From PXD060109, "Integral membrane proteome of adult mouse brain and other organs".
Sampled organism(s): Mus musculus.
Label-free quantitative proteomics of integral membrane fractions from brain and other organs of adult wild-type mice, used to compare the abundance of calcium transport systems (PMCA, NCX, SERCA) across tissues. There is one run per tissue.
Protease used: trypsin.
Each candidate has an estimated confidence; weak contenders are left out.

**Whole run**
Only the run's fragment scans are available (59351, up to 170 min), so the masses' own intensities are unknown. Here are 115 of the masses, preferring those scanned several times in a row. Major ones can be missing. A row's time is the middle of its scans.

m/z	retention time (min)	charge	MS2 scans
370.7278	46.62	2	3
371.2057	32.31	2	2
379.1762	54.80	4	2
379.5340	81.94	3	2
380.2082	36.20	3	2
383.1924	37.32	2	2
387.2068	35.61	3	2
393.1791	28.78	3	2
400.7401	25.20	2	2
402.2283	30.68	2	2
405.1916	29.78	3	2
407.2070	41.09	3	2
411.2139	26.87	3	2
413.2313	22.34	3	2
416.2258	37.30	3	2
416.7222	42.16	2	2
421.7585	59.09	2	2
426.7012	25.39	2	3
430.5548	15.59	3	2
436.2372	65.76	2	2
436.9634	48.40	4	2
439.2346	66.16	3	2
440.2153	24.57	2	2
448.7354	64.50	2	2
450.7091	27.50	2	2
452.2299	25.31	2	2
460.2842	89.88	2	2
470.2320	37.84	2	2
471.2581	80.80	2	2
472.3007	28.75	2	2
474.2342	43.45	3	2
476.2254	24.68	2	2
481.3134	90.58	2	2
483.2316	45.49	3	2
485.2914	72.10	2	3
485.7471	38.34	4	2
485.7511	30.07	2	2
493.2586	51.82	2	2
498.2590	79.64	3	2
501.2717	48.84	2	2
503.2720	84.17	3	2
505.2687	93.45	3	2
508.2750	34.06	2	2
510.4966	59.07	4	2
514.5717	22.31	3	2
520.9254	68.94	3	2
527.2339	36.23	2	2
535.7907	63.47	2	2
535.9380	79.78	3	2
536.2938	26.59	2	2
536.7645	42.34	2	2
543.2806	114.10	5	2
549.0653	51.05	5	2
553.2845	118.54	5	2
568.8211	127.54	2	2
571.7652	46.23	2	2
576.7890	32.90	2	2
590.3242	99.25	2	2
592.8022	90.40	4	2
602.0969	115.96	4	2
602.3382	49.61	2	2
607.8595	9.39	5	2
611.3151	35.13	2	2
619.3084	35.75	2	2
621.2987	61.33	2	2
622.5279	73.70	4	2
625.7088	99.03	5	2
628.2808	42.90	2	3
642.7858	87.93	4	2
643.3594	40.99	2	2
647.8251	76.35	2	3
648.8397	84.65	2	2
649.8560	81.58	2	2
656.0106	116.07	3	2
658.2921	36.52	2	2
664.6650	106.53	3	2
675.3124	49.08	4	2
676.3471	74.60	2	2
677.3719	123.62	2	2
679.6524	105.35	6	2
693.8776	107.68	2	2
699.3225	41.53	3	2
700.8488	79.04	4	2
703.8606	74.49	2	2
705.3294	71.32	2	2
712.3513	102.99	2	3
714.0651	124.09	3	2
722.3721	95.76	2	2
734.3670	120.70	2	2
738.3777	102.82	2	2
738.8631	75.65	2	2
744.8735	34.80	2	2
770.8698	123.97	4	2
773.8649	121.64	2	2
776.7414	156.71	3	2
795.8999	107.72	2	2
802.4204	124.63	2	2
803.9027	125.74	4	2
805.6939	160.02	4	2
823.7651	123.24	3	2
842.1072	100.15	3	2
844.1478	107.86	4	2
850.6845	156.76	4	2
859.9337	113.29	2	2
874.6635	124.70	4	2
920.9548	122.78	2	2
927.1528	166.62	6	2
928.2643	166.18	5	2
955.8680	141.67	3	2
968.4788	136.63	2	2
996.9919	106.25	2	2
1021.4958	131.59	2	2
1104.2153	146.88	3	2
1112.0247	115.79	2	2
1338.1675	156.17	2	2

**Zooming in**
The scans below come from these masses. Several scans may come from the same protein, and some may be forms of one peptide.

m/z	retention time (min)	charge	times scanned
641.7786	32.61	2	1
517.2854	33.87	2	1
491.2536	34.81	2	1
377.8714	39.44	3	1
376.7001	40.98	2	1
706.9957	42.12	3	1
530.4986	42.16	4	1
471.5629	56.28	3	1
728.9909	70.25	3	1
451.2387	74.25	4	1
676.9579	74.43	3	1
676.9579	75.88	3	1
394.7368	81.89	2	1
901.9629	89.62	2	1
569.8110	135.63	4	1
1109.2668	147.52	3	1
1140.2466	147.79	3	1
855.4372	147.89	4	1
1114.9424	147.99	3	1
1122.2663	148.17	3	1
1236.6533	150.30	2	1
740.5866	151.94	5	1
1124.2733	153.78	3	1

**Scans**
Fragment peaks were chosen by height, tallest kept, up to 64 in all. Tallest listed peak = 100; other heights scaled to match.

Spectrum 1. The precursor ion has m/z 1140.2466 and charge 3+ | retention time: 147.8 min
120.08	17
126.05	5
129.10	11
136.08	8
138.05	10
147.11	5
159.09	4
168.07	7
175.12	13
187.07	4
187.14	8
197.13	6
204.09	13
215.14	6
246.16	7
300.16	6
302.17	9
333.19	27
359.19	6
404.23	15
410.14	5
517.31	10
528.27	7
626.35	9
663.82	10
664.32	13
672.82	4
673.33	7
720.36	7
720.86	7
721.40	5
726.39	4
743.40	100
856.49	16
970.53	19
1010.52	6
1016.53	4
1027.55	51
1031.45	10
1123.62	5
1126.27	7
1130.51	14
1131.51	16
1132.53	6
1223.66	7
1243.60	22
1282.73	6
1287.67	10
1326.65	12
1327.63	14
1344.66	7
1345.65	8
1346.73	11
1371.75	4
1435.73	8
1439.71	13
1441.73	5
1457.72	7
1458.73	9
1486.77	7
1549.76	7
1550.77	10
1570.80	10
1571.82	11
Best candidate: SELNAYSHEVITILGEIDFM(+15.99)LGNLPELASAR (confidence 99%)
Matched peaks:
120.08	17	Imm-F
126.05	5	unassigned
129.10	11	unassigned
136.08	8	Imm-Y
138.05	10	unassigned
147.11	5	unassigned
159.09	4	unassigned
168.07	7	unassigned
175.12	13	y1
187.07	4	internal GE
187.14	8	internal IT-CO
197.13	6	internal IT-H2O
204.09	13	unassigned
215.14	6	internal IT
246.16	7	y2
300.16	6	internal LGE
302.17	9	a3
333.19	27	y3
359.19	6	unassigned
404.23	15	y4
410.14	5	internal DFM(+15.99)
517.31	10	y5
528.27	7	unassigned
626.35	9	unassigned
663.82	10	b12-H2O^2
664.32	13	b12-NH3^2
672.82	4	b12^2
673.33	7	b12^2+i
720.36	7	b13-H2O^2
720.86	7	b13-NH3^2
721.40	5	unassigned
726.39	4	y7-NH3
743.40	100	y7
856.49	16	y8
970.53	19	y9
1010.52	6	y10-NH3
1016.53	4	unassigned
1027.55	51	y10
1031.45	10	b9
1123.62	5	y11-NH3
1126.27	7	unassigned
1130.51	14	b10
1131.51	16	b10+i
1132.53	6	unassigned
1223.66	7	unassigned
1243.60	22	b11
1282.73	6	unassigned
1287.67	10	y12
1326.65	12	b12-H2O
1327.63	14	b12-NH3
1344.66	7	b12
1345.65	8	unassigned
1346.73	11	unassigned
1371.75	4	unassigned
1435.73	8	unassigned
1439.71	13	b13-H2O
1441.73	5	unassigned
1457.72	7	b13
1458.73	9	b13+i
1486.77	7	unassigned
1549.76	7	y14
1550.77	10	y14+i
1570.80	10	b14
1571.82	11	unassigned

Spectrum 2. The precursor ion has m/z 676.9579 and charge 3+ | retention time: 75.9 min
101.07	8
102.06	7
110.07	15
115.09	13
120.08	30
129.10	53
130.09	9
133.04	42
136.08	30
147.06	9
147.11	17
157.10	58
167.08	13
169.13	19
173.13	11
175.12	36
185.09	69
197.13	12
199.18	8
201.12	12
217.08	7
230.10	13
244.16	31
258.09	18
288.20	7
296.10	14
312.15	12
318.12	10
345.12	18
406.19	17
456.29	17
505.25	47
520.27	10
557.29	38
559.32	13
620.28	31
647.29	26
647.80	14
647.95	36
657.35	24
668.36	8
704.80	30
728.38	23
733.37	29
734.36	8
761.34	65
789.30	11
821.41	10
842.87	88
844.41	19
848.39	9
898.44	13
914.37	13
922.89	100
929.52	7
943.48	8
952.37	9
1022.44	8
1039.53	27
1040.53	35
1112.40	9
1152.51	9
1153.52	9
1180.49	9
Best candidate: SPC(+57.02)YIDRDC(+57.02)DLEVAC(+57.02)R (confidence 99%)
Matched peaks:
101.07	8	unassigned
102.06	7	Imm-E
110.07	15	unassigned
115.09	13	unassigned
120.08	30	unassigned
129.10	53	unassigned
130.09	9	unassigned
133.04	42	Imm-C(cam)
136.08	30	Imm-Y
147.06	9	unassigned
147.11	17	unassigned
157.10	58	a2
167.08	13	b2-H2O
169.13	19	unassigned
173.13	11	unassigned
175.12	36	y1
185.09	69	b2
197.13	12	unassigned
199.18	8	unassigned
201.12	12	unassigned
217.08	7	unassigned
230.10	13	internal PC(+57.02)-CO
244.16	31	unassigned
258.09	18	internal PC(+57.02)
288.20	7	unassigned
296.10	14	unassigned
312.15	12	unassigned
318.12	10	y2-NH3
345.12	18	b3
406.19	17	y3
456.29	17	unassigned
505.25	47	y4
520.27	10	unassigned
557.29	38	unassigned
559.32	13	unassigned
620.28	31	unassigned
647.29	26	y10^2
647.80	14	unassigned
647.95	36	y15^3
657.35	24	unassigned
668.36	8	unassigned
704.80	30	y11^2
728.38	23	unassigned
733.37	29	unassigned
734.36	8	unassigned
761.34	65	y12^2
789.30	11	unassigned
821.41	10	unassigned
842.87	88	y13^2
844.41	19	unassigned
848.39	9	unassigned
898.44	13	unassigned
914.37	13	y14-NH3^2
922.89	100	y14^2
929.52	7	unassigned
943.48	8	unassigned
952.37	9	unassigned
1022.44	8	y8
1039.53	27	unassigned
1040.53	35	unassigned
1112.40	9	unassigned
1152.51	9	unassigned
1153.52	9	unassigned
1180.49	9	unassigned

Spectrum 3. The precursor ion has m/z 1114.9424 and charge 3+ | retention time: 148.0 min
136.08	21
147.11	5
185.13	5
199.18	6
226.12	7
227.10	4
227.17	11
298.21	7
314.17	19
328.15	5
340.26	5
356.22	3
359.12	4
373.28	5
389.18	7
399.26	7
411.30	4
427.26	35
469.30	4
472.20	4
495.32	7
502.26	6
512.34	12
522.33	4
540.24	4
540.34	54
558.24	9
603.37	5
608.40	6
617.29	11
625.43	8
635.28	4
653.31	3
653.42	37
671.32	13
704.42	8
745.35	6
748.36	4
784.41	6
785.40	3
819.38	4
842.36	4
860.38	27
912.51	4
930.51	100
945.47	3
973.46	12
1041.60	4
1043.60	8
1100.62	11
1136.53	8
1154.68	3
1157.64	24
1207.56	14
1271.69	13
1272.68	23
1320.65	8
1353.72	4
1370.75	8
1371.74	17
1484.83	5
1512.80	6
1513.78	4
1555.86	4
Best candidate: ILAELLPQYLDQDLYAIVNGGIPETTELLK (confidence 99%)
Matched peaks:
136.08	21	Imm-Y
147.11	5	y1
185.13	5	internal LA
199.18	6	a2
226.12	7	internal PQ
227.10	4	internal PE
227.17	11	b2
298.21	7	b3
314.17	19	internal LAE
328.15	5	internal PET
340.26	5	unassigned
356.22	3	internal ELL
359.12	4	internal DQD
373.28	5	y3
389.18	7	internal PQY
399.26	7	a4
411.30	4	unassigned
427.26	35	b4
469.30	4	unassigned
472.20	4	internal LDQD
495.32	7	unassigned
502.26	6	unassigned
512.34	12	a5
522.33	4	b5-H2O
540.24	4	unassigned
540.34	54	b5
558.24	9	internal PETTE
603.37	5	y5
608.40	6	unassigned
617.29	11	internal PQYLD
625.43	8	a6
635.28	4	unassigned
653.31	3	unassigned
653.42	37	b6
671.32	13	internal PETTEL
704.42	8	y6
745.35	6	internal PQYLDQ
748.36	4	unassigned
784.41	6	unassigned
785.40	3	unassigned
819.38	4	unassigned
842.36	4	unassigned
860.38	27	unassigned
912.51	4	unassigned
930.51	100	y8
945.47	3	unassigned
973.46	12	unassigned
1041.60	4	b9
1043.60	8	y9
1100.62	11	y10
1136.53	8	unassigned
1154.68	3	b10
1157.64	24	y11
1207.56	14	unassigned
1271.69	13	y12
1272.68	23	unassigned
1320.65	8	unassigned
1353.72	4	y13-NH3
1370.75	8	y13
1371.74	17	unassigned
1484.83	5	unassigned
1512.80	6	b13
1513.78	4	unassigned
1555.86	4	unassigned

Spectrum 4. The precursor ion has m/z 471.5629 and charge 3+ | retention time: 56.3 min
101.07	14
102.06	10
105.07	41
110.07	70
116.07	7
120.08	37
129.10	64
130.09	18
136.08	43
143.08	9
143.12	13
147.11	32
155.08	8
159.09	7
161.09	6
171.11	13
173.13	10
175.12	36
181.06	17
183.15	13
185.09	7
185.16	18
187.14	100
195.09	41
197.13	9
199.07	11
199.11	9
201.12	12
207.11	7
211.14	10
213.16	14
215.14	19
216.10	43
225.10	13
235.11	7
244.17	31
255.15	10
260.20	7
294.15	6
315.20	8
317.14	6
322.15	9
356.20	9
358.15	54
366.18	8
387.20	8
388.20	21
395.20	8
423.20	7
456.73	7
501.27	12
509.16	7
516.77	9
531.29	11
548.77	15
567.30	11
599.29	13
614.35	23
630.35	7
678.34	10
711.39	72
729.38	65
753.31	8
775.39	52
Best candidate: SQTPSHPGWLM(+15.99)R (confidence 99%)
Matched peaks:
101.07	14	Imm-Q
102.06	10	unassigned
105.07	41	unassigned
110.07	70	Imm-H
116.07	7	unassigned
120.08	37	unassigned
129.10	64	unassigned
130.09	18	unassigned
136.08	43	unassigned
143.08	9	unassigned
143.12	13	unassigned
147.11	32	unassigned
155.08	8	unassigned
159.09	7	Imm-W
161.09	6	unassigned
171.11	13	unassigned
173.13	10	unassigned
175.12	36	y1
181.06	17	unassigned
183.15	13	unassigned
185.09	7	unassigned
185.16	18	unassigned
187.14	100	unassigned
195.09	41	unassigned
197.13	9	unassigned
199.07	11	b2-NH3
199.11	9	unassigned
201.12	12	unassigned
207.11	7	unassigned
211.14	10	unassigned
213.16	14	unassigned
215.14	19	unassigned
216.10	43	b2
225.10	13	unassigned
235.11	7	unassigned
244.17	31	unassigned
255.15	10	unassigned
260.20	7	unassigned
294.15	6	unassigned
315.20	8	unassigned
317.14	6	b3
322.15	9	y2
356.20	9	y6-CH4SO^2
358.15	54	unassigned
366.18	8	y9^3
387.20	8	unassigned
388.20	21	y6^2
395.20	8	unassigned
423.20	7	internal TPSH
456.73	7	y7^2
501.27	12	unassigned
509.16	7	unassigned
516.77	9	y9-CH4SO^2
531.29	11	unassigned
548.77	15	y9^2
567.30	11	y10-CH4SO^2
599.29	13	y10^2
614.35	23	unassigned
630.35	7	unassigned
678.34	10	y5
711.39	72	y6-CH4SO
729.38	65	unassigned
753.31	8	unassigned
775.39	52	y6

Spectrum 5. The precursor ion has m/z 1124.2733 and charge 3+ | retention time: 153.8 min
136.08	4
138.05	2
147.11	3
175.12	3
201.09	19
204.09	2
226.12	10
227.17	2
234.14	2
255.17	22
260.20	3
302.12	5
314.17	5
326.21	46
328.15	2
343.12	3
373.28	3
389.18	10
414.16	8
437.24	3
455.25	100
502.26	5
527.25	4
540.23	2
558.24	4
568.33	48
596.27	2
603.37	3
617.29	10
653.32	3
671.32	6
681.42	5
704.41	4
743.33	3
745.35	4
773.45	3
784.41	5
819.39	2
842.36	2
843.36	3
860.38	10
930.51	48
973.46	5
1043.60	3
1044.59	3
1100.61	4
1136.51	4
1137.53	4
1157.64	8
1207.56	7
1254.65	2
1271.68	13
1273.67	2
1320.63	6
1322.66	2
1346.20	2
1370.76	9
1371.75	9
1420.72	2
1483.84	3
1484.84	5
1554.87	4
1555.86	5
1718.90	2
Against scan 3, the neutral mass is about 27.99 Da heavier. Shared peaks include scan 3's y5, y6, y8, y9, y10, y11, y12 and y13. Shifted by that mass: scan 3's b2 to 255.17, b3 to 326.21, b4 to 455.25, b5 to 568.33, b6 to 681.42.
Best candidate: (+27.99)-ILAELLPQYLDQDLYAIVNGGIPETTELLK (confidence 90%)
Matched peaks:
136.08	4	Imm-Y
138.05	2	unassigned
147.11	3	y1
175.12	3	unassigned
201.09	19	internal AE
204.09	2	unassigned
226.12	10	internal PQ
227.17	2	a2
234.14	2	unassigned
255.17	22	b2
260.20	3	y2
302.12	5	unassigned
314.17	5	internal LAE
326.21	46	b3
328.15	2	internal PET
343.12	3	unassigned
373.28	3	y3
389.18	10	internal PQY
414.16	8	unassigned
437.24	3	b4-H2O
455.25	100	b4
502.26	5	internal LPQY
527.25	4	unassigned
540.23	2	unassigned
558.24	4	unassigned
568.33	48	b5
596.27	2	unassigned
603.37	3	y5
617.29	10	internal PQYLD
653.32	3	unassigned
671.32	6	internal PETTEL
681.42	5	b6
704.41	4	y6
743.33	3	unassigned
745.35	4	internal PQYLDQ
773.45	3	unassigned
784.41	5	unassigned
819.39	2	unassigned
842.36	2	unassigned
843.36	3	unassigned
860.38	10	unassigned
930.51	48	y8
973.46	5	unassigned
1043.60	3	y9
1044.59	3	unassigned
1100.61	4	y10
1136.51	4	unassigned
1137.53	4	unassigned
1157.64	8	y11
1207.56	7	unassigned
1254.65	2	y12-NH3
1271.68	13	y12
1273.67	2	unassigned
1320.63	6	unassigned
1322.66	2	unassigned
1346.20	2	unassigned
1370.76	9	y13
1371.75	9	y13+i
1420.72	2	unassigned
1483.84	3	y14
1484.84	5	y14+i
1554.87	4	y15
1555.86	5	y15+i
1718.90	2	unassigned

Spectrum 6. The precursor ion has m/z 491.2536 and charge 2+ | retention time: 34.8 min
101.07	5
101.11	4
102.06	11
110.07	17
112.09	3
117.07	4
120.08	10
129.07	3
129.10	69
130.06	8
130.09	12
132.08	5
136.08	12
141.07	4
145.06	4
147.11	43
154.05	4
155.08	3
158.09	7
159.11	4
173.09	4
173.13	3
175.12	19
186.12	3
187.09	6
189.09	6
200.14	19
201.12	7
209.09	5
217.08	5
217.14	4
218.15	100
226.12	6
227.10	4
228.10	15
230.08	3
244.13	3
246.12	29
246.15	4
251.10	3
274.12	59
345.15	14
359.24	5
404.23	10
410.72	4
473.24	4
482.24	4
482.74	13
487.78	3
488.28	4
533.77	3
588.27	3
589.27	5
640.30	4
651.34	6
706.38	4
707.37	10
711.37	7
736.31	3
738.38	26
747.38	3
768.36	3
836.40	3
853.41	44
Best candidate: KDSYELAR (confidence 99%)
Matched peaks:
101.07	5	unassigned
101.11	4	a1
102.06	11	Imm-E
110.07	17	unassigned
112.09	3	Imm-R-NH3
117.07	4	unassigned
120.08	10	unassigned
129.07	3	unassigned
129.10	69	unassigned
130.06	8	unassigned
130.09	12	unassigned
132.08	5	unassigned
136.08	12	Imm-Y
141.07	4	unassigned
145.06	4	unassigned
147.11	43	unassigned
154.05	4	unassigned
155.08	3	unassigned
158.09	7	y1-NH3
159.11	4	unassigned
173.09	4	unassigned
173.13	3	unassigned
175.12	19	y1
186.12	3	unassigned
187.09	6	unassigned
189.09	6	unassigned
200.14	19	unassigned
201.12	7	unassigned
209.09	5	unassigned
217.08	5	unassigned
217.14	4	unassigned
218.15	100	unassigned
226.12	6	b2-H2O
227.10	4	b2-NH3
228.10	15	unassigned
230.08	3	unassigned
244.13	3	b2
246.12	29	unassigned
246.15	4	y2
251.10	3	unassigned
274.12	59	unassigned
345.15	14	unassigned
359.24	5	y3
404.23	10	unassigned
410.72	4	unassigned
473.24	4	unassigned
482.24	4	prec-H2O^2
482.74	13	prec-NH3^2
487.78	3	unassigned
488.28	4	y4
533.77	3	unassigned
588.27	3	unassigned
589.27	5	unassigned
640.30	4	unassigned
651.34	6	y5
706.38	4	unassigned
707.37	10	unassigned
711.37	7	unassigned
736.31	3	unassigned
738.38	26	y6
747.38	3	unassigned
768.36	3	unassigned
836.40	3	unassigned
853.41	44	y7

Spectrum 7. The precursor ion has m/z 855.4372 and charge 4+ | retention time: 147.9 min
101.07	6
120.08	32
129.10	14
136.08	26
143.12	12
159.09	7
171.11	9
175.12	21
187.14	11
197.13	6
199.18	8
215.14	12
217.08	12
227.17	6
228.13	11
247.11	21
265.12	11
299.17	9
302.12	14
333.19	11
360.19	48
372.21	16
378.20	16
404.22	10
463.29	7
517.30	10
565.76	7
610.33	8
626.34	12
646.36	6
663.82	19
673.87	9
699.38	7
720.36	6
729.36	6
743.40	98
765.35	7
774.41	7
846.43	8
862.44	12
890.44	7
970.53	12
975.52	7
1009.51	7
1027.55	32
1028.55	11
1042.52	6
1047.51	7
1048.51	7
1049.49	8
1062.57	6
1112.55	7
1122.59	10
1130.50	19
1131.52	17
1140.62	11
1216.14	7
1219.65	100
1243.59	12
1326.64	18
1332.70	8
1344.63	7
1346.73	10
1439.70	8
Same neutral mass as scan 1, in a different charge state and at about the same time. The peaks in common include that scan's b11, y1, y3, y4, y5, y7, y9 and y10.
Best candidate: SELNAYSHEVITILGEIDFM(+15.99)LGNLPELASAR (confidence 99%)
Matched peaks:
101.07	6	unassigned
120.08	32	Imm-F
129.10	14	unassigned
136.08	26	Imm-Y
143.12	12	internal LG-CO
159.09	7	unassigned
171.11	9	internal LG
175.12	21	y1
187.14	11	internal IT-CO
197.13	6	internal IT-H2O
199.18	8	internal IL-CO
215.14	12	internal IT
217.08	12	b2
227.17	6	internal IL
228.13	11	internal LN
247.11	21	unassigned
265.12	11	unassigned
299.17	9	internal LNA
302.12	14	unassigned
333.19	11	y3
360.19	48	unassigned
372.21	16	y7^2
378.20	16	unassigned
404.22	10	y4
463.29	7	unassigned
517.30	10	y5
565.76	7	b10^2
610.33	8	unassigned
626.34	12	unassigned
646.36	6	y6
663.82	19	b12-H2O^2
673.87	9	unassigned
699.38	7	unassigned
720.36	6	b13-H2O^2
729.36	6	b13^2
743.40	98	y7
765.35	7	b7
774.41	7	unassigned
846.43	8	unassigned
862.44	12	unassigned
890.44	7	unassigned
970.53	12	y9
975.52	7	unassigned
1009.51	7	unassigned
1027.55	32	y10
1028.55	11	unassigned
1042.52	6	unassigned
1047.51	7	unassigned
1048.51	7	unassigned
1049.49	8	unassigned
1062.57	6	unassigned
1112.55	7	unassigned
1122.59	10	unassigned
1130.50	19	b10
1131.52	17	b20-NH3^2
1140.62	11	y11
1216.14	7	unassigned
1219.65	100	unassigned
1243.59	12	b11
1326.64	18	b12-H2O
1332.70	8	unassigned
1344.63	7	b12
1346.73	10	unassigned
1439.70	8	b13-H2O

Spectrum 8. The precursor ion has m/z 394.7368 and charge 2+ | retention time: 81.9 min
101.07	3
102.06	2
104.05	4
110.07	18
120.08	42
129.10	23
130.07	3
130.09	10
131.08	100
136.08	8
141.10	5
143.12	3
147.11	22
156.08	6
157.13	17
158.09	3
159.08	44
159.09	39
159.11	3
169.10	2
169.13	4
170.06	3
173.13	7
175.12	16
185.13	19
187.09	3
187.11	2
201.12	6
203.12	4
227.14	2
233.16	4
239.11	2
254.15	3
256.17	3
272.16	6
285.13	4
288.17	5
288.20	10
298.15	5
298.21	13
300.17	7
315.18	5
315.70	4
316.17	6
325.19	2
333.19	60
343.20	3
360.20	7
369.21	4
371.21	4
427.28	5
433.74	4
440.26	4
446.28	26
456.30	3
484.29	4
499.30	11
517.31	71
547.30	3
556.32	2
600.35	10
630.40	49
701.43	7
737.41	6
Best candidate: SAIALWK (confidence 99%)
Matched peaks:
101.07	3	unassigned
102.06	2	unassigned
104.05	4	unassigned
110.07	18	unassigned
120.08	42	unassigned
129.10	23	y1-H2O
130.07	3	unassigned
130.09	10	y1-NH3
131.08	100	a2
136.08	8	unassigned
141.10	5	unassigned
143.12	3	unassigned
147.11	22	y1
156.08	6	unassigned
157.13	17	internal AI-CO
158.09	3	unassigned
159.08	44	b2
159.09	39	Imm-W
159.11	3	unassigned
169.10	2	unassigned
169.13	4	unassigned
170.06	3	unassigned
173.13	7	unassigned
175.12	16	unassigned
185.13	19	internal AI
187.09	3	unassigned
187.11	2	unassigned
201.12	6	unassigned
203.12	4	unassigned
227.14	2	unassigned
233.16	4	unassigned
239.11	2	unassigned
254.15	3	b3-H2O
256.17	3	internal AIA
272.16	6	b3
285.13	4	unassigned
288.17	5	unassigned
288.20	10	unassigned
298.15	5	unassigned
298.21	13	internal IAL
300.17	7	internal LW
315.18	5	y2-H2O
315.70	4	y5^2
316.17	6	y2-NH3
325.19	2	b4-H2O
333.19	60	y2
343.20	3	b4
360.20	7	unassigned
369.21	4	unassigned
371.21	4	internal ALW
427.28	5	unassigned
433.74	4	unassigned
440.26	4	unassigned
446.28	26	y3
456.30	3	unassigned
484.29	4	internal IALW
499.30	11	y4-H2O
517.31	71	y4
547.30	3	unassigned
556.32	2	unassigned
600.35	10	unassigned
630.40	49	y5
701.43	7	y6
737.41	6	unassigned

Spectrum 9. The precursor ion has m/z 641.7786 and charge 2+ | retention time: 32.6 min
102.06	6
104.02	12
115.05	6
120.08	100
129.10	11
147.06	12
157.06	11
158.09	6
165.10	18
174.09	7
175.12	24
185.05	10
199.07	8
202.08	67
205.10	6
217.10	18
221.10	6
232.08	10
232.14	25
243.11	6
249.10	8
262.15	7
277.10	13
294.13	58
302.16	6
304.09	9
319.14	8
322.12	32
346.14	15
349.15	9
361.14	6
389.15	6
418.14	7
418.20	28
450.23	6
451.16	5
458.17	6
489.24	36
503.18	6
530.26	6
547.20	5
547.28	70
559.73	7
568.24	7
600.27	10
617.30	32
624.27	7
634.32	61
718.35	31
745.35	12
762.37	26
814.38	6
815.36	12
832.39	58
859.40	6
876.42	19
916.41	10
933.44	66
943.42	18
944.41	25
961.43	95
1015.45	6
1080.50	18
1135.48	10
Best candidate: unassigned

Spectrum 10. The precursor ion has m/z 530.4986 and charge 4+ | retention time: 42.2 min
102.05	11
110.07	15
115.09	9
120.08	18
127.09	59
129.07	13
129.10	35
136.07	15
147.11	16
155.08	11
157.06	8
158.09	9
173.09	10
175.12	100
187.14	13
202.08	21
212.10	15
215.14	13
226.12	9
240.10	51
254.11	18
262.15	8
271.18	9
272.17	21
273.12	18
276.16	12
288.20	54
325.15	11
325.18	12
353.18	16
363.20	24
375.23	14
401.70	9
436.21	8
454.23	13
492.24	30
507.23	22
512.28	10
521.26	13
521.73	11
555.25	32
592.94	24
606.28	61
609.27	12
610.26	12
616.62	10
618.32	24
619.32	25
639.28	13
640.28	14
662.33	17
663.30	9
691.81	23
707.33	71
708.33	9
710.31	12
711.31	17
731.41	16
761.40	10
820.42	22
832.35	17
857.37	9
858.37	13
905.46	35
Best candidate: EAAALGSHGSC(+71.04)SSEVEKETR (confidence 70%)
Matched peaks:
102.05	11	a1
110.07	15	Imm-H
115.09	9	unassigned
120.08	18	unassigned
127.09	59	unassigned
129.07	13	unassigned
129.10	35	unassigned
136.07	15	unassigned
147.11	16	unassigned
155.08	11	unassigned
157.06	8	unassigned
158.09	9	y1-NH3
173.09	10	a2
175.12	100	y1
187.14	13	unassigned
202.08	21	unassigned
212.10	15	unassigned
215.14	13	unassigned
226.12	9	unassigned
240.10	51	unassigned
254.11	18	b3-H2O
262.15	8	unassigned
271.18	9	unassigned
272.17	21	unassigned
273.12	18	unassigned
276.16	12	y2
288.20	54	unassigned
325.15	11	b4-H2O
325.18	12	unassigned
353.18	16	unassigned
363.20	24	unassigned
375.23	14	unassigned
401.70	9	unassigned
436.21	8	unassigned
454.23	13	unassigned
492.24	30	unassigned
507.23	22	y13^3
512.28	10	unassigned
521.26	13	unassigned
521.73	11	unassigned
555.25	32	y15^3
592.94	24	y16^3
606.28	61	unassigned
609.27	12	unassigned
610.26	12	unassigned
616.62	10	y17^3
618.32	24	unassigned
619.32	25	unassigned
639.28	13	unassigned
640.28	14	unassigned
662.33	17	y5
663.30	9	y11^2
691.81	23	y12^2
707.33	71	unassigned
708.33	9	unassigned
710.31	12	unassigned
711.31	17	unassigned
731.41	16	unassigned
761.40	10	y6
820.42	22	unassigned
832.35	17	y15^2
857.37	9	unassigned
858.37	13	unassigned
905.46	35	unassigned

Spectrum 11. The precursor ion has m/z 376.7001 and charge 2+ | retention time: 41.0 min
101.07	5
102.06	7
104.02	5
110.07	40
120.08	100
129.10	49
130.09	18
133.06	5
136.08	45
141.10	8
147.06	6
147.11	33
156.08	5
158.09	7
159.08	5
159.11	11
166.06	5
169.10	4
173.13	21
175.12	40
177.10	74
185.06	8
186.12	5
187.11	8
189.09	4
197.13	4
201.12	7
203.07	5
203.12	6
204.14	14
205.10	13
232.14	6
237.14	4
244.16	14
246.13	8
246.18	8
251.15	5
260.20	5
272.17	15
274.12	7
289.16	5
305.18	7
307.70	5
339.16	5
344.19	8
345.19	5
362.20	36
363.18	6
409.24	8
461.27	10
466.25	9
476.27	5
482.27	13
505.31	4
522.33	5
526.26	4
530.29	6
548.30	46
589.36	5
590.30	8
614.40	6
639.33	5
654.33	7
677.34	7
Best candidate: GFSVGTGK (confidence 99%)
Matched peaks:
101.07	5	unassigned
102.06	7	unassigned
104.02	5	unassigned
110.07	40	unassigned
120.08	100	Imm-F
129.10	49	y1-H2O
130.09	18	y1-NH3
133.06	5	unassigned
136.08	45	unassigned
141.10	8	unassigned
147.06	6	unassigned
147.11	33	y1
156.08	5	unassigned
158.09	7	unassigned
159.08	5	internal GT
159.11	11	unassigned
166.06	5	unassigned
169.10	4	unassigned
173.13	21	unassigned
175.12	40	unassigned
177.10	74	a2
185.06	8	unassigned
186.12	5	y2-H2O
187.11	8	y2-NH3
189.09	4	unassigned
197.13	4	unassigned
201.12	7	unassigned
203.07	5	unassigned
203.12	6	unassigned
204.14	14	y2
205.10	13	b2
232.14	6	unassigned
237.14	4	unassigned
244.16	14	unassigned
246.13	8	unassigned
246.18	8	unassigned
251.15	5	unassigned
260.20	5	unassigned
272.17	15	unassigned
274.12	7	b3-H2O
289.16	5	unassigned
305.18	7	y3
307.70	5	unassigned
339.16	5	unassigned
344.19	8	y4-H2O
345.19	5	unassigned
362.20	36	y4
363.18	6	unassigned
409.24	8	unassigned
461.27	10	y5
466.25	9	unassigned
476.27	5	unassigned
482.27	13	unassigned
505.31	4	unassigned
522.33	5	unassigned
526.26	4	unassigned
530.29	6	y6-H2O
548.30	46	y6
589.36	5	unassigned
590.30	8	unassigned
614.40	6	unassigned
639.33	5	unassigned
654.33	7	unassigned
677.34	7	unassigned

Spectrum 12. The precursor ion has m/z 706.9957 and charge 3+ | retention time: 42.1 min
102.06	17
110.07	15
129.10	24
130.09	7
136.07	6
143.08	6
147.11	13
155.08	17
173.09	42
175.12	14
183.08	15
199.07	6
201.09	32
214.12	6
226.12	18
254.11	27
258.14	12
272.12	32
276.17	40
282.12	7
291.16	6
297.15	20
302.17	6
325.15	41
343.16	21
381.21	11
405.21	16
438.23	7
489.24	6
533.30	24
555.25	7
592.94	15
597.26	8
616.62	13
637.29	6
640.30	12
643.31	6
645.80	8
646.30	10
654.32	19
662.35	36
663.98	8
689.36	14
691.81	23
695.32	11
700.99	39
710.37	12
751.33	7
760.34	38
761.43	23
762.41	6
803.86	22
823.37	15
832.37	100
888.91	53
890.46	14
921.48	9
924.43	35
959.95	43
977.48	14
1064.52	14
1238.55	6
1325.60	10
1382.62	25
Best candidate: EAAALGSHGSC(+71.04)SSEVEKETR (confidence 75%)
Matched peaks:
102.06	17	a1
110.07	15	Imm-H
129.10	24	unassigned
130.09	7	unassigned
136.07	6	unassigned
143.08	6	internal AA
147.11	13	unassigned
155.08	17	unassigned
173.09	42	a2
175.12	14	y1
183.08	15	b2-H2O
199.07	6	unassigned
201.09	32	b2
214.12	6	internal AAA
226.12	18	unassigned
254.11	27	b3-H2O
258.14	12	internal EK
272.12	32	b3
276.17	40	y2
282.12	7	internal GSH
291.16	6	unassigned
297.15	20	unassigned
302.17	6	unassigned
325.15	41	b4-H2O
343.16	21	b4
381.21	11	y6^2
405.21	16	y3
438.23	7	b5-H2O
489.24	6	y8^2
533.30	24	y4
555.25	7	unassigned
592.94	15	unassigned
597.26	8	unassigned
616.62	13	y17^3
637.29	6	unassigned
640.30	12	y18^3
643.31	6	unassigned
645.80	8	unassigned
646.30	10	unassigned
654.32	19	unassigned
662.35	36	y5
663.98	8	y19^3
689.36	14	unassigned
691.81	23	y12^2
695.32	11	unassigned
700.99	39	prec-H2O^3
710.37	12	unassigned
751.33	7	unassigned
760.34	38	y13^2
761.43	23	unassigned
762.41	6	unassigned
803.86	22	y14^2
823.37	15	y15-H2O^2
832.37	100	y15^2
888.91	53	y16^2
890.46	14	y7
921.48	9	unassigned
924.43	35	y17^2
959.95	43	y18^2
977.48	14	y8
1064.52	14	y9
1238.55	6	unassigned
1325.60	10	y11
1382.62	25	y12

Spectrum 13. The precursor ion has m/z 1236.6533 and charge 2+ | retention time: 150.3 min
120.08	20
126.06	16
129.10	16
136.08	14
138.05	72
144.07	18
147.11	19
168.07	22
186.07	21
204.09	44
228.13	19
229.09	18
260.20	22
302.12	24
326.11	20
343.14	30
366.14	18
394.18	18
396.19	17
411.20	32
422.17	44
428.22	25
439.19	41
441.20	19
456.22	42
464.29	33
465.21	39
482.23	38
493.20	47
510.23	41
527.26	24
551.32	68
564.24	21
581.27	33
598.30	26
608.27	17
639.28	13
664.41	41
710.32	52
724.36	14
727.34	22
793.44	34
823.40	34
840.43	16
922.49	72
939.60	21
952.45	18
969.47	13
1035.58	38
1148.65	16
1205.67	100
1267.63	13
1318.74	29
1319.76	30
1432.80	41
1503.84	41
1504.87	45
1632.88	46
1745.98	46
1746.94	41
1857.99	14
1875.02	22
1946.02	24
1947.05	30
Best candidate: GGNNLAAELEANLGLIEEISGFLK (confidence 99%)
Matched peaks:
120.08	20	Imm-F
126.06	16	unassigned
129.10	16	y1-H2O
136.08	14	unassigned
138.05	72	unassigned
144.07	18	unassigned
147.11	19	y1
168.07	22	unassigned
186.07	21	unassigned
204.09	44	unassigned
228.13	19	internal NL
229.09	18	b3
260.20	22	y2
302.12	24	unassigned
326.11	20	b4-NH3
343.14	30	b4
366.14	18	unassigned
394.18	18	unassigned
396.19	17	unassigned
411.20	32	unassigned
422.17	44	unassigned
428.22	25	a5
439.19	41	b5-NH3
441.20	19	unassigned
456.22	42	b5
464.29	33	y4
465.21	39	unassigned
482.23	38	unassigned
493.20	47	unassigned
510.23	41	b6-NH3
527.26	24	b6
551.32	68	y5
564.24	21	unassigned
581.27	33	b7-NH3
598.30	26	b7
608.27	17	unassigned
639.28	13	unassigned
664.41	41	y6
710.32	52	b8-NH3
724.36	14	unassigned
727.34	22	b8
793.44	34	y7
823.40	34	b9-NH3
840.43	16	b9
922.49	72	y8
939.60	21	unassigned
952.45	18	b10-NH3
969.47	13	b10
1035.58	38	y9
1148.65	16	y10
1205.67	100	y11
1267.63	13	b13
1318.74	29	y12
1319.76	30	unassigned
1432.80	41	y13
1503.84	41	y14
1504.87	45	unassigned
1632.88	46	y15
1745.98	46	y16
1746.94	41	unassigned
1857.99	14	y17-NH3
1875.02	22	y17
1946.02	24	y18
1947.05	30	unassigned

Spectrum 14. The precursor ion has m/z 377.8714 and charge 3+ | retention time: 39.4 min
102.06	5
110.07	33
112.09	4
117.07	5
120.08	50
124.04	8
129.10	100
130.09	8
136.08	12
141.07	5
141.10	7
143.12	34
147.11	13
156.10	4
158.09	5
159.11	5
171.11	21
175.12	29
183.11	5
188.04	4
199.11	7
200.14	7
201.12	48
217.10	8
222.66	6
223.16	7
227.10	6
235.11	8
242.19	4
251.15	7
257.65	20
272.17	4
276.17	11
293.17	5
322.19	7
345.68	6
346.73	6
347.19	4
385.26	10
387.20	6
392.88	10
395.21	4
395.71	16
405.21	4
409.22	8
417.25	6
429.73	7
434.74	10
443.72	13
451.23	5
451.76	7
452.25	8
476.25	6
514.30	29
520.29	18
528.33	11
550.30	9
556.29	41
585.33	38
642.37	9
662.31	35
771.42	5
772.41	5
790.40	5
Best candidate: DIIKGEAETR (confidence 99%)
Matched peaks:
102.06	5	Imm-E
110.07	33	unassigned
112.09	4	Imm-R-NH3
117.07	5	unassigned
120.08	50	unassigned
124.04	8	unassigned
129.10	100	unassigned
130.09	8	unassigned
136.08	12	unassigned
141.07	5	unassigned
141.10	7	unassigned
143.12	34	unassigned
147.11	13	unassigned
156.10	4	unassigned
158.09	5	y1-NH3
159.11	5	unassigned
171.11	21	unassigned
175.12	29	y1
183.11	5	unassigned
188.04	4	unassigned
199.11	7	unassigned
200.14	7	unassigned
201.12	48	a2
217.10	8	unassigned
222.66	6	unassigned
223.16	7	unassigned
227.10	6	unassigned
235.11	8	unassigned
242.19	4	unassigned
251.15	7	unassigned
257.65	20	unassigned
272.17	4	unassigned
276.17	11	y2
293.17	5	unassigned
322.19	7	unassigned
345.68	6	unassigned
346.73	6	unassigned
347.19	4	unassigned
385.26	10	unassigned
387.20	6	y3-H2O
392.88	10	unassigned
395.21	4	unassigned
395.71	16	y7^2
405.21	4	y3
409.22	8	unassigned
417.25	6	unassigned
429.73	7	unassigned
434.74	10	unassigned
443.72	13	unassigned
451.23	5	unassigned
451.76	7	unassigned
452.25	8	y8^2
476.25	6	y4
514.30	29	unassigned
520.29	18	unassigned
528.33	11	unassigned
550.30	9	unassigned
556.29	41	unassigned
585.33	38	unassigned
642.37	9	unassigned
662.31	35	y6
771.42	5	unassigned
772.41	5	unassigned
790.40	5	y7

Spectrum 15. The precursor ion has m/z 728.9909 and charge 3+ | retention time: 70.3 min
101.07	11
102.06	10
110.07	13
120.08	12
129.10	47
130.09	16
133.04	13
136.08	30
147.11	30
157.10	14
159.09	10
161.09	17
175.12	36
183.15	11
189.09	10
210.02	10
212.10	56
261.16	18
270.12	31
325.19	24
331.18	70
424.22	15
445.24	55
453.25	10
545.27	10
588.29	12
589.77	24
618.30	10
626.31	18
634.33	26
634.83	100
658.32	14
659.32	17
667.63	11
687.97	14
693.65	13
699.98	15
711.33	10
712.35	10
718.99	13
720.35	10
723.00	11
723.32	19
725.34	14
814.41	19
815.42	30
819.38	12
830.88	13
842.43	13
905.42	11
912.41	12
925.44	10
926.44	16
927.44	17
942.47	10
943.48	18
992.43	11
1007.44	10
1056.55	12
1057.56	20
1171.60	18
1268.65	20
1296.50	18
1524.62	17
Against scan 2, the neutral mass is about 156.10 Da heavier. Shared peaks include that scan's y1. Moved by the same mass, divided by the ion's charge: that scan's y10^2 to 725.34 (y11^2 here), y15^3 to 699.98 (y16^3 here).
Best candidate: SPC(+57.02)YIDRDC(+57.02)DLEVAC(+57.02)RR (confidence 65%)
Matched peaks:
101.07	11	unassigned
102.06	10	Imm-E
110.07	13	unassigned
120.08	12	unassigned
129.10	47	unassigned
130.09	16	unassigned
133.04	13	Imm-C(cam)
136.08	30	Imm-Y
147.11	30	unassigned
157.10	14	a2
159.09	10	unassigned
161.09	17	unassigned
175.12	36	y1
183.15	11	unassigned
189.09	10	unassigned
210.02	10	unassigned
212.10	56	unassigned
261.16	18	unassigned
270.12	31	unassigned
325.19	24	unassigned
331.18	70	y5^2
424.22	15	unassigned
445.24	55	unassigned
453.25	10	unassigned
545.27	10	unassigned
588.29	12	unassigned
589.77	24	y9^2
618.30	10	unassigned
626.31	18	unassigned
634.33	26	unassigned
634.83	100	unassigned
658.32	14	unassigned
659.32	17	unassigned
667.63	11	y15^3
687.97	14	unassigned
693.65	13	unassigned
699.98	15	y16^3
711.33	10	unassigned
712.35	10	unassigned
718.99	13	unassigned
720.35	10	unassigned
723.00	11	prec-H2O^3
723.32	19	prec-NH3^3
725.34	14	y11^2
814.41	19	unassigned
815.42	30	unassigned
819.38	12	unassigned
830.88	13	y13-NH3^2
842.43	13	unassigned
905.42	11	unassigned
912.41	12	y14-NH3^2
925.44	10	unassigned
926.44	16	unassigned
927.44	17	unassigned
942.47	10	unassigned
943.48	18	unassigned
992.43	11	y15-NH3^2
1007.44	10	b8
1056.55	12	unassigned
1057.56	20	unassigned
1171.60	18	unassigned
1268.65	20	unassigned
1296.50	18	unassigned
1524.62	17	b12

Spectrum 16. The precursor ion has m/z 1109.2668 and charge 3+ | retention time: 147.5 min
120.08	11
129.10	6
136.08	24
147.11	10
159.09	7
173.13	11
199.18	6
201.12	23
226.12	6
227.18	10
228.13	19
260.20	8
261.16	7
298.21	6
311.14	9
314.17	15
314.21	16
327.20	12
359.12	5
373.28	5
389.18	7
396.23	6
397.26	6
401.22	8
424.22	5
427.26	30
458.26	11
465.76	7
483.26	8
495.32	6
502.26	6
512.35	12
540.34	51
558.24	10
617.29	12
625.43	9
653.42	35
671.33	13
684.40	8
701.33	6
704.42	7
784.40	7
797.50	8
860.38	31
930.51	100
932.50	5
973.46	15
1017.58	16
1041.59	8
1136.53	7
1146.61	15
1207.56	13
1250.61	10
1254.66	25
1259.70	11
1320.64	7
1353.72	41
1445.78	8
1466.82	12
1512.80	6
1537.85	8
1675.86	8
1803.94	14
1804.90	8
Relative to scan 3, this peptide measures about 17.03 Da lighter. Recurring here: scan 3's b5, b6, b9, b13, y1, y3, y6 and y8. Shifted by that mass: scan 3's y12 to 1254.66, y13 to 1353.72.
Best candidate: ILAELLPQYLDQDLYAIVN(-17.03)GGIPETTELLK (confidence 70%)
Matched peaks:
120.08	11	unassigned
129.10	6	y1-H2O
136.08	24	Imm-Y
147.11	10	y1
159.09	7	unassigned
173.13	11	unassigned
199.18	6	a2
201.12	23	unassigned
226.12	6	internal PQ
227.18	10	b2
228.13	19	internal GGI
260.20	8	y2
261.16	7	unassigned
298.21	6	b3
311.14	9	internal VN(-17.03)GG
314.17	15	internal LAE
314.21	16	unassigned
327.20	12	unassigned
359.12	5	internal DQD
373.28	5	y3
389.18	7	internal PQY
396.23	6	unassigned
397.26	6	unassigned
401.22	8	unassigned
424.22	5	unassigned
427.26	30	b4
458.26	11	unassigned
465.76	7	y8^2
483.26	8	unassigned
495.32	6	unassigned
502.26	6	unassigned
512.35	12	a5
540.34	51	b5
558.24	10	internal PETTE
617.29	12	internal PQYLD
625.43	9	a6
653.42	35	b6
671.33	13	internal PETTEL
684.40	8	unassigned
701.33	6	unassigned
704.42	7	y6
784.40	7	unassigned
797.50	8	unassigned
860.38	31	unassigned
930.51	100	y8
932.50	5	unassigned
973.46	15	unassigned
1017.58	16	unassigned
1041.59	8	b9
1136.53	7	unassigned
1146.61	15	unassigned
1207.56	13	unassigned
1250.61	10	unassigned
1254.66	25	y12
1259.70	11	unassigned
1320.64	7	unassigned
1353.72	41	y13
1445.78	8	unassigned
1466.82	12	y14
1512.80	6	b13
1537.85	8	y15
1675.86	8	unassigned
1803.94	14	unassigned
1804.90	8	unassigned

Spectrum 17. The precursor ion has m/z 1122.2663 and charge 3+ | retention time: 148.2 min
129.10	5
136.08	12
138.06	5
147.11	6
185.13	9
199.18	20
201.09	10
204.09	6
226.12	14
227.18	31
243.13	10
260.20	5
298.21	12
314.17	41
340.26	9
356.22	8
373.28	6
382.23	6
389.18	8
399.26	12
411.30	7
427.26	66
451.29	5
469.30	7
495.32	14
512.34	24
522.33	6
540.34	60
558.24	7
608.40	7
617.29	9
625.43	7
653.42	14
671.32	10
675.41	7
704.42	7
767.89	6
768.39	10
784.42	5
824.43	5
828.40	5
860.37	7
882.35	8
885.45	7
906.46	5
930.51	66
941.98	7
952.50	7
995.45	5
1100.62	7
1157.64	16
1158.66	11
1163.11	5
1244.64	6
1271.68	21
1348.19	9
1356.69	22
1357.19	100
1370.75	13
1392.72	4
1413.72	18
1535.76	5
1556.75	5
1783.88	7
Best candidate: ILAELLPQYLDQDLYAIVNGGIPETTELLK + a sodium ion in place of a proton (+21.982 Da) (site open) (confidence 40%)
Matched peaks:
129.10	5	y1-H2O
136.08	12	Imm-Y
138.06	5	unassigned
147.11	6	y1
185.13	9	internal LA
199.18	20	a2
201.09	10	internal AE
204.09	6	unassigned
226.12	14	internal PQ
227.18	31	b2
243.13	10	internal EL
260.20	5	y2
298.21	12	b3
314.17	41	internal LAE
340.26	9	unassigned
356.22	8	internal ELL
373.28	6	y3
382.23	6	unassigned
389.18	8	internal PQY
399.26	12	a4
411.30	7	unassigned
427.26	66	b4
451.29	5	unassigned
469.30	7	unassigned
495.32	14	unassigned
512.34	24	a5
522.33	6	b5-H2O
540.34	60	b5
558.24	7	unassigned
608.40	7	unassigned
617.29	9	internal PQYLD
625.43	7	unassigned
653.42	14	b6
671.32	10	internal PETTEL
675.41	7	unassigned
704.42	7	y6
767.89	6	unassigned
768.39	10	unassigned
784.42	5	unassigned
824.43	5	unassigned
828.40	5	unassigned
860.37	7	unassigned
882.35	8	unassigned
885.45	7	unassigned
906.46	5	unassigned
930.51	66	y8
941.98	7	unassigned
952.50	7	unassigned
995.45	5	unassigned
1100.62	7	y10
1157.64	16	y11
1158.66	11	unassigned
1163.11	5	unassigned
1244.64	6	unassigned
1271.68	21	y12
1348.19	9	y24-NH3^2
1356.69	22	y24^2
1357.19	100	unassigned
1370.75	13	y13
1392.72	4	unassigned
1413.72	18	unassigned
1535.76	5	unassigned
1556.75	5	unassigned
1783.88	7	unassigned

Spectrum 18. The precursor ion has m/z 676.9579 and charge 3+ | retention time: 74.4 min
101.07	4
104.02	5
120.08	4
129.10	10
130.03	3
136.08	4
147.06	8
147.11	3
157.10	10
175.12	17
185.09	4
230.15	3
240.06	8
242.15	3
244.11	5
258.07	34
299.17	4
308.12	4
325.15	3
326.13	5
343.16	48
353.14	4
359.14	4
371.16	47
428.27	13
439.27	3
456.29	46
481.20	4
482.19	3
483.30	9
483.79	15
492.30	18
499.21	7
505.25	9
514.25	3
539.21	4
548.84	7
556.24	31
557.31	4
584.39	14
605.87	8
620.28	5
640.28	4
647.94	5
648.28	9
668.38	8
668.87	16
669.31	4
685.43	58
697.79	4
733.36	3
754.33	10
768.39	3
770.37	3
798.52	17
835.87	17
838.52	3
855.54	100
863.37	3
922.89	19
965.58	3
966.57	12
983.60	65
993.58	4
Best candidate: SPC(+71.04)YIDRDC(+57.02)DLDVAC(+57.02)R (confidence 40%)
Matched peaks:
101.07	4	unassigned
104.02	5	unassigned
120.08	4	unassigned
129.10	10	unassigned
130.03	3	unassigned
136.08	4	Imm-Y
147.06	8	unassigned
147.11	3	unassigned
157.10	10	a2
175.12	17	y1
185.09	4	b2
230.15	3	unassigned
240.06	8	unassigned
242.15	3	unassigned
244.11	5	unassigned
258.07	34	unassigned
299.17	4	unassigned
308.12	4	unassigned
325.15	3	unassigned
326.13	5	unassigned
343.16	48	unassigned
353.14	4	unassigned
359.14	4	b3
371.16	47	unassigned
428.27	13	unassigned
439.27	3	unassigned
456.29	46	unassigned
481.20	4	unassigned
482.19	3	unassigned
483.30	9	unassigned
483.79	15	unassigned
492.30	18	unassigned
499.21	7	unassigned
505.25	9	y4
514.25	3	unassigned
539.21	4	unassigned
548.84	7	unassigned
556.24	31	unassigned
557.31	4	unassigned
584.39	14	unassigned
605.87	8	unassigned
620.28	5	y5
640.28	4	y10^2
647.94	5	y15^3
648.28	9	y15^3+i
668.38	8	unassigned
668.87	16	unassigned
669.31	4	unassigned
685.43	58	unassigned
697.79	4	y11^2
733.36	3	y6
754.33	10	y12^2
768.39	3	unassigned
770.37	3	unassigned
798.52	17	unassigned
835.87	17	y13^2
838.52	3	unassigned
855.54	100	unassigned
863.37	3	unassigned
922.89	19	y14^2
965.58	3	unassigned
966.57	12	unassigned
983.60	65	unassigned
993.58	4	unassigned

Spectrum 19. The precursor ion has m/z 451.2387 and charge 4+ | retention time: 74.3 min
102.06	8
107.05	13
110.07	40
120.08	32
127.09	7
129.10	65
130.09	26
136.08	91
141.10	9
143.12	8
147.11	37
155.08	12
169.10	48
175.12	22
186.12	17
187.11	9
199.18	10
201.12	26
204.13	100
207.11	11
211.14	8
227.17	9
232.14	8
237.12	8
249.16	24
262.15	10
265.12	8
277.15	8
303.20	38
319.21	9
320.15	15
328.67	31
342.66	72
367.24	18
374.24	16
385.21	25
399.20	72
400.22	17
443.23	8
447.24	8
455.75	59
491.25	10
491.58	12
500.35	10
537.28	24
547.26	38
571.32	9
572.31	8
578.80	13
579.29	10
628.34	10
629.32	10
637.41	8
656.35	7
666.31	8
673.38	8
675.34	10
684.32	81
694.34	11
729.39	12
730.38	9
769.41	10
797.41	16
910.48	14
Best candidate: QRFDHILYT(-18.01)GNTAVGK (confidence 60%); or QRFDHILYTGNT(-18.01)AVGK (confidence 30%)
Too few site-determining ions to place the modification firmly.
Matched peaks for the first candidate:
102.06	8	unassigned
107.05	13	unassigned
110.07	40	Imm-H
120.08	32	Imm-F
127.09	7	unassigned
129.10	65	y1-H2O
130.09	26	y1-NH3
136.08	91	Imm-Y
141.10	9	unassigned
143.12	8	unassigned
147.11	37	y1
155.08	12	unassigned
169.10	48	unassigned
175.12	22	unassigned
186.12	17	y2-H2O
187.11	9	y2-NH3
199.18	10	internal IL-CO
201.12	26	unassigned
204.13	100	y2
207.11	11	unassigned
211.14	8	unassigned
227.17	9	internal IL
232.14	8	unassigned
237.12	8	unassigned
249.16	24	internal LY-CO
262.15	10	unassigned
265.12	8	unassigned
277.15	8	internal LY
303.20	38	y3
319.21	9	unassigned
320.15	15	unassigned
328.67	31	unassigned
342.66	72	b5^2
367.24	18	unassigned
374.24	16	y4
385.21	25	unassigned
399.20	72	b6^2
400.22	17	unassigned
443.23	8	unassigned
447.24	8	b7-NH3^2
455.75	59	b7^2
491.25	10	unassigned
491.58	12	unassigned
500.35	10	unassigned
537.28	24	b8^2
547.26	38	b4
571.32	9	y6-H2O
572.31	8	y6-NH3
578.80	13	b9^2
579.29	10	unassigned
628.34	10	y12^2
629.32	10	y7-NH3
637.41	8	unassigned
656.35	7	unassigned
666.31	8	b5-H2O
673.38	8	unassigned
675.34	10	unassigned
684.32	81	b5
694.34	11	unassigned
729.39	12	y8
730.38	9	unassigned
769.41	10	a6
797.41	16	b6
910.48	14	b7

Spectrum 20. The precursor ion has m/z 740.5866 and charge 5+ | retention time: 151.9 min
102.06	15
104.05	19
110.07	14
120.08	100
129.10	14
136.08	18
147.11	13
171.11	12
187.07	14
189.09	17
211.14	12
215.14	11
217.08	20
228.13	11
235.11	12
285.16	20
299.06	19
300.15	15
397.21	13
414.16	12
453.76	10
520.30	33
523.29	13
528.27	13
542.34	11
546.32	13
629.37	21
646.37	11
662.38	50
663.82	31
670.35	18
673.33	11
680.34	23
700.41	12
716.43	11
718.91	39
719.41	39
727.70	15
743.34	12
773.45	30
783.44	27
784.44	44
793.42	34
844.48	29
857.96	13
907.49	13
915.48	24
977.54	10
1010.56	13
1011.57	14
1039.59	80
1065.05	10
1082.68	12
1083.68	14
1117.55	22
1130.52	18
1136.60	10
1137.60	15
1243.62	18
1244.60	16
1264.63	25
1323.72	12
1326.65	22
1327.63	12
Against scan 7, the neutral mass is about 280.18 Da heavier. Shared peaks include that scan's b2, b10 and b11.
Best candidate: SELNAYSHEVITILGEIDFMLGNLPELASARPAK (confidence 90%)
Matched peaks:
102.06	15	Imm-E
104.05	19	Imm-M
110.07	14	Imm-H
120.08	100	Imm-F
129.10	14	y1-H2O
136.08	18	Imm-Y
147.11	13	y1
171.11	12	internal LG
187.07	14	internal GE
189.09	17	a2
211.14	12	internal LP
215.14	11	internal IT
217.08	20	b2
228.13	11	internal LN
235.11	12	internal AY
285.16	20	internal LGN
299.06	19	unassigned
300.15	15	internal LGE
397.21	13	unassigned
414.16	12	unassigned
453.76	10	unassigned
520.30	33	y10^2
523.29	13	y15^3
528.27	13	unassigned
542.34	11	y5
546.32	13	unassigned
629.37	21	y6
646.37	11	unassigned
662.38	50	y13^2
663.82	31	b12-H2O^2
670.35	18	unassigned
673.33	11	unassigned
680.34	23	unassigned
700.41	12	y7
716.43	11	unassigned
718.91	39	y14^2
719.41	39	y14^2+i
727.70	15	unassigned
743.34	12	unassigned
773.45	30	unassigned
783.44	27	unassigned
784.44	44	y15^2
793.42	34	unassigned
844.48	29	unassigned
857.96	13	y16^2
907.49	13	unassigned
915.48	24	y17^2
977.54	10	unassigned
1010.56	13	unassigned
1011.57	14	unassigned
1039.59	80	y10
1065.05	10	y20^2
1082.68	12	unassigned
1083.68	14	unassigned
1117.55	22	unassigned
1130.52	18	b10
1136.60	10	unassigned
1137.60	15	unassigned
1243.62	18	b11
1244.60	16	unassigned
1264.63	25	unassigned
1323.72	12	y13
1326.65	22	b12-H2O
1327.63	12	b12-NH3

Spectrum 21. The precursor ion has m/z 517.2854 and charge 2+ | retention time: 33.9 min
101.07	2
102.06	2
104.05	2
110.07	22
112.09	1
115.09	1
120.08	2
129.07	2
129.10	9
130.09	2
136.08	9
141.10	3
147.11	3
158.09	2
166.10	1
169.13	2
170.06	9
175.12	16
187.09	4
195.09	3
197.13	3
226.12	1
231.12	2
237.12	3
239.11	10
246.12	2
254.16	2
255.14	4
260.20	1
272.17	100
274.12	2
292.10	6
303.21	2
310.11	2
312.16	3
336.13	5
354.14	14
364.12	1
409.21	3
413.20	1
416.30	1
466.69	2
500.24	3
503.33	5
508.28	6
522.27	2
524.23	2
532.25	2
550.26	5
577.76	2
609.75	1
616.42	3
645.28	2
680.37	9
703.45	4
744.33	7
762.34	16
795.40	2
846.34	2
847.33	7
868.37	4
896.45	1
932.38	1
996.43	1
Best candidate: EGGSSLSIKR (confidence 90%)
Matched peaks:
101.07	2	unassigned
102.06	2	a1
104.05	2	unassigned
110.07	22	unassigned
112.09	1	Imm-R-NH3
115.09	1	unassigned
120.08	2	unassigned
129.07	2	unassigned
129.10	9	unassigned
130.09	2	unassigned
136.08	9	unassigned
141.10	3	unassigned
147.11	3	unassigned
158.09	2	y1-NH3
166.10	1	unassigned
169.13	2	unassigned
170.06	9	unassigned
175.12	16	y1
187.09	4	unassigned
195.09	3	unassigned
197.13	3	unassigned
226.12	1	unassigned
231.12	2	unassigned
237.12	3	unassigned
239.11	10	unassigned
246.12	2	unassigned
254.16	2	unassigned
255.14	4	unassigned
260.20	1	unassigned
272.17	100	unassigned
274.12	2	unassigned
292.10	6	unassigned
303.21	2	unassigned
310.11	2	unassigned
312.16	3	unassigned
336.13	5	unassigned
354.14	14	unassigned
364.12	1	unassigned
409.21	3	unassigned
413.20	1	unassigned
416.30	1	y3
466.69	2	unassigned
500.24	3	unassigned
503.33	5	y4
508.28	6	prec-H2O^2
522.27	2	unassigned
524.23	2	unassigned
532.25	2	unassigned
550.26	5	unassigned
577.76	2	unassigned
609.75	1	unassigned
616.42	3	y5
645.28	2	unassigned
680.37	9	unassigned
703.45	4	y6
744.33	7	unassigned
762.34	16	unassigned
795.40	2	unassigned
846.34	2	unassigned
847.33	7	unassigned
868.37	4	unassigned
896.45	1	unassigned
932.38	1	unassigned
996.43	1	unassigned
Probably co-isolated: HTDPVPDPR [z=2] - 239.11 b2; 272.17 y2; 354.14 b3; 550.26 b5; 680.37 y6; 762.34 b7; 795.40 y7; 896.45 y8

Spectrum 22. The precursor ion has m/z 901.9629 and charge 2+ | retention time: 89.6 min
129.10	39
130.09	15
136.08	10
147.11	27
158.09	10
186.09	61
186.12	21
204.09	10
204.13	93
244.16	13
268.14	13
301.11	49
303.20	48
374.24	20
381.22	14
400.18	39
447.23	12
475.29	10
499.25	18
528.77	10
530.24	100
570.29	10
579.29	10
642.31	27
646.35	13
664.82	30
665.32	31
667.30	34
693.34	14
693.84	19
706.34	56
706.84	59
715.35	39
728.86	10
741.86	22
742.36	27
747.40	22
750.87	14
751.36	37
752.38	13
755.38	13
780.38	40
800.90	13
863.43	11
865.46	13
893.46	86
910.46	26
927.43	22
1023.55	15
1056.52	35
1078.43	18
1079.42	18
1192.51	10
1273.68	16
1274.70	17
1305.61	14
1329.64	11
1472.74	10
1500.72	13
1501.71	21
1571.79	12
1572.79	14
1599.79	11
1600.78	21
Best candidate: (-17.03)-QRFDHILYTGNTAVGK (confidence 99%)
Matched peaks:
129.10	39	y1-H2O
130.09	15	y1-NH3
136.08	10	Imm-Y
147.11	27	y1
158.09	10	unassigned
186.09	61	unassigned
186.12	21	y2-H2O
204.09	10	unassigned
204.13	93	y2
244.16	13	unassigned
268.14	13	b2
301.11	49	unassigned
303.20	48	y3
374.24	20	y4
381.22	14	unassigned
400.18	39	unassigned
447.23	12	unassigned
475.29	10	y5
499.25	18	unassigned
528.77	10	b8^2
530.24	100	b4
570.29	10	b9-H2O^2
579.29	10	b9^2
642.31	27	unassigned
646.35	13	y7
664.82	30	b11^2
665.32	31	b11^2+i
667.30	34	b5
693.34	14	unassigned
693.84	19	unassigned
706.34	56	b12-H2O^2
706.84	59	b12-NH3^2
715.35	39	b12^2
728.86	10	unassigned
741.86	22	b13-H2O^2
742.36	27	b13-NH3^2
747.40	22	y8
750.87	14	b13^2
751.36	37	unassigned
752.38	13	a6
755.38	13	unassigned
780.38	40	b6
800.90	13	unassigned
863.43	11	unassigned
865.46	13	a7
893.46	86	b7
910.46	26	y9
927.43	22	unassigned
1023.55	15	y10
1056.52	35	b8
1078.43	18	unassigned
1079.42	18	unassigned
1192.51	10	unassigned
1273.68	16	y12
1274.70	17	y12+i
1305.61	14	unassigned
1329.64	11	unassigned
1472.74	10	unassigned
1500.72	13	b13
1501.71	21	unassigned
1571.79	12	a14
1572.79	14	a14+i
1599.79	11	b14
1600.78	21	b14+i

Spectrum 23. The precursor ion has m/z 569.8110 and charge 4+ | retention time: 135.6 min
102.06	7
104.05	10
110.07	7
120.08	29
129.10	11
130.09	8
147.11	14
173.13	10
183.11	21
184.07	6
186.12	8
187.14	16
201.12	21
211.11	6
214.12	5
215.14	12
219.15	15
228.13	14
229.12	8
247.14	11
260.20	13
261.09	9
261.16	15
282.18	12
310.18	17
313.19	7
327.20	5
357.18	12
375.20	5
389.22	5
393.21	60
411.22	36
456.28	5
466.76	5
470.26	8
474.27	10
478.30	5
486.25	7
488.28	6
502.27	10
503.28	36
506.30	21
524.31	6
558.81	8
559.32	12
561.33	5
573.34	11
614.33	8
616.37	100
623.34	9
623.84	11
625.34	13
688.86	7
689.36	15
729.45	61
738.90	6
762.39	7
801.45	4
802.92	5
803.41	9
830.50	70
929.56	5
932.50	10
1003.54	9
Best candidate: VFINVVEVMELAGLHHVQGGK (confidence 99%)
Matched peaks:
102.06	7	Imm-E
104.05	10	Imm-M
110.07	7	Imm-H
120.08	29	Imm-F
129.10	11	y1-H2O
130.09	8	y1-NH3
147.11	14	y1
173.13	10	unassigned
183.11	21	unassigned
184.07	6	unassigned
186.12	8	y2-H2O
187.14	16	unassigned
201.12	21	unassigned
211.11	6	unassigned
214.12	5	unassigned
215.14	12	unassigned
219.15	15	a2
228.13	14	unassigned
229.12	8	unassigned
247.14	11	b2
260.20	13	unassigned
261.09	9	unassigned
261.16	15	y3
282.18	12	unassigned
310.18	17	unassigned
313.19	7	internal NVV
327.20	5	internal INV
357.18	12	unassigned
375.20	5	unassigned
389.22	5	y4
393.21	60	unassigned
411.22	36	unassigned
456.28	5	unassigned
466.76	5	y9^2
470.26	8	unassigned
474.27	10	b4
478.30	5	unassigned
486.25	7	unassigned
488.28	6	y5
502.27	10	y10^2
503.28	36	unassigned
506.30	21	unassigned
524.31	6	unassigned
558.81	8	y11^2
559.32	12	unassigned
561.33	5	unassigned
573.34	11	b5
614.33	8	y12-H2O^2
616.37	100	unassigned
623.34	9	y12^2
623.84	11	y12^2+i
625.34	13	y6
688.86	7	y13^2
689.36	15	unassigned
729.45	61	unassigned
738.90	6	unassigned
762.39	7	y7
801.45	4	b7
802.92	5	y15^2
803.41	9	unassigned
830.50	70	unassigned
929.56	5	unassigned
932.50	10	y9
1003.54	9	y10

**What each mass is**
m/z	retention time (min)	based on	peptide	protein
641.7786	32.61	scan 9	unknown	-
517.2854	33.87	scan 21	EGGSSLSIKR	Insr
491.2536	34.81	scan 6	KDSYELAR	Plb1
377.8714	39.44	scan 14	DIIKGEAETR	Insr
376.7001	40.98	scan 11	GFSVGTGK	Plb1
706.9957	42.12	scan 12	EAAALGSHGSC(+71.04)SSEVEKETR (uncertain)	Atp6v1g1, if the peptide is right
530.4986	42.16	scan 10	EAAALGSHGSC(+71.04)SSEVEKETR (uncertain)	Atp6v1g1, if the peptide is right
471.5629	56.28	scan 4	SQTPSHPGWLM(+15.99)R	Insr
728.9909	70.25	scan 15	SPC(+57.02)YIDRDC(+57.02)DLEVAC(+57.02)RR (uncertain)	a variant or close relative of Aldh3a2, if the peptide is right
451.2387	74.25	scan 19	QRFDHILYT(-18.01)GNTAVGK (site uncertain)	Aldh3a2
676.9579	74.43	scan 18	SPC(+71.04)YIDRDC(+57.02)DLDVAC(+57.02)R (only a guess)	Aldh3a2, if the peptide is right
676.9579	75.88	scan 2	SPC(+57.02)YIDRDC(+57.02)DLEVAC(+57.02)R	a variant or close relative of Aldh3a2
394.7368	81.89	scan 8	SAIALWK	Plb1
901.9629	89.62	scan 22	(-17.03)-QRFDHILYTGNTAVGK	Aldh3a2
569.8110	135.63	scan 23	VFINVVEVMELAGLHHVQGGK	Plb1
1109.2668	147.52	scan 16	ILAELLPQYLDQDLYAIVN(-17.03)GGIPETTELLK (uncertain)	Aldh3a2, if the peptide is right
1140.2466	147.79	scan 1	SELNAYSHEVITILGEIDFM(+15.99)LGNLPELASAR	Aldh3a2
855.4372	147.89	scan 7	SELNAYSHEVITILGEIDFM(+15.99)LGNLPELASAR	Aldh3a2
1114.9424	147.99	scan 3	ILAELLPQYLDQDLYAIVNGGIPETTELLK	Aldh3a2
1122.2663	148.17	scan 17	ILAELLPQYLDQDLYAIVNGGIPETTELLK with a sodium ion in place of a proton (+21.982 Da) (unlocalised) (only a guess)	Aldh3a2, if the peptide is right
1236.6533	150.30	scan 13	GGNNLAAELEANLGLIEEISGFLK	Insr
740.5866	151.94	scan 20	SELNAYSHEVITILGEIDFMLGNLPELASARPAK	Aldh3a2
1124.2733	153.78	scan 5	(+27.99)-ILAELLPQYLDQDLYAIVNGGIPETTELLK	Aldh3a2

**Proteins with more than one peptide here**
- Scans 1, 2, 3, 5, 7, 19, 20 and 22: 5 peptides of Aldehyde dehydrogenase family 3 member A2 (Aldh3a2, P47740) or of its close relatives. Scans 15, 16, 17 and 18 may belong here too.
- Scans 4, 13, 14 and 21: 4 peptides of Insulin receptor (Insr, P15208). These scans cover residues 373-396, 572-583, 1034-1043 and 1334-1343 of its 1372 residues.
- Scans 6, 8, 11 and 23: 4 peptides of Phospholipase B1, membrane-associated (Plb1, Q3TTY0). These scans cover residues 457-464, 668-674, 940-947 and 1250-1270 of its 1478 residues.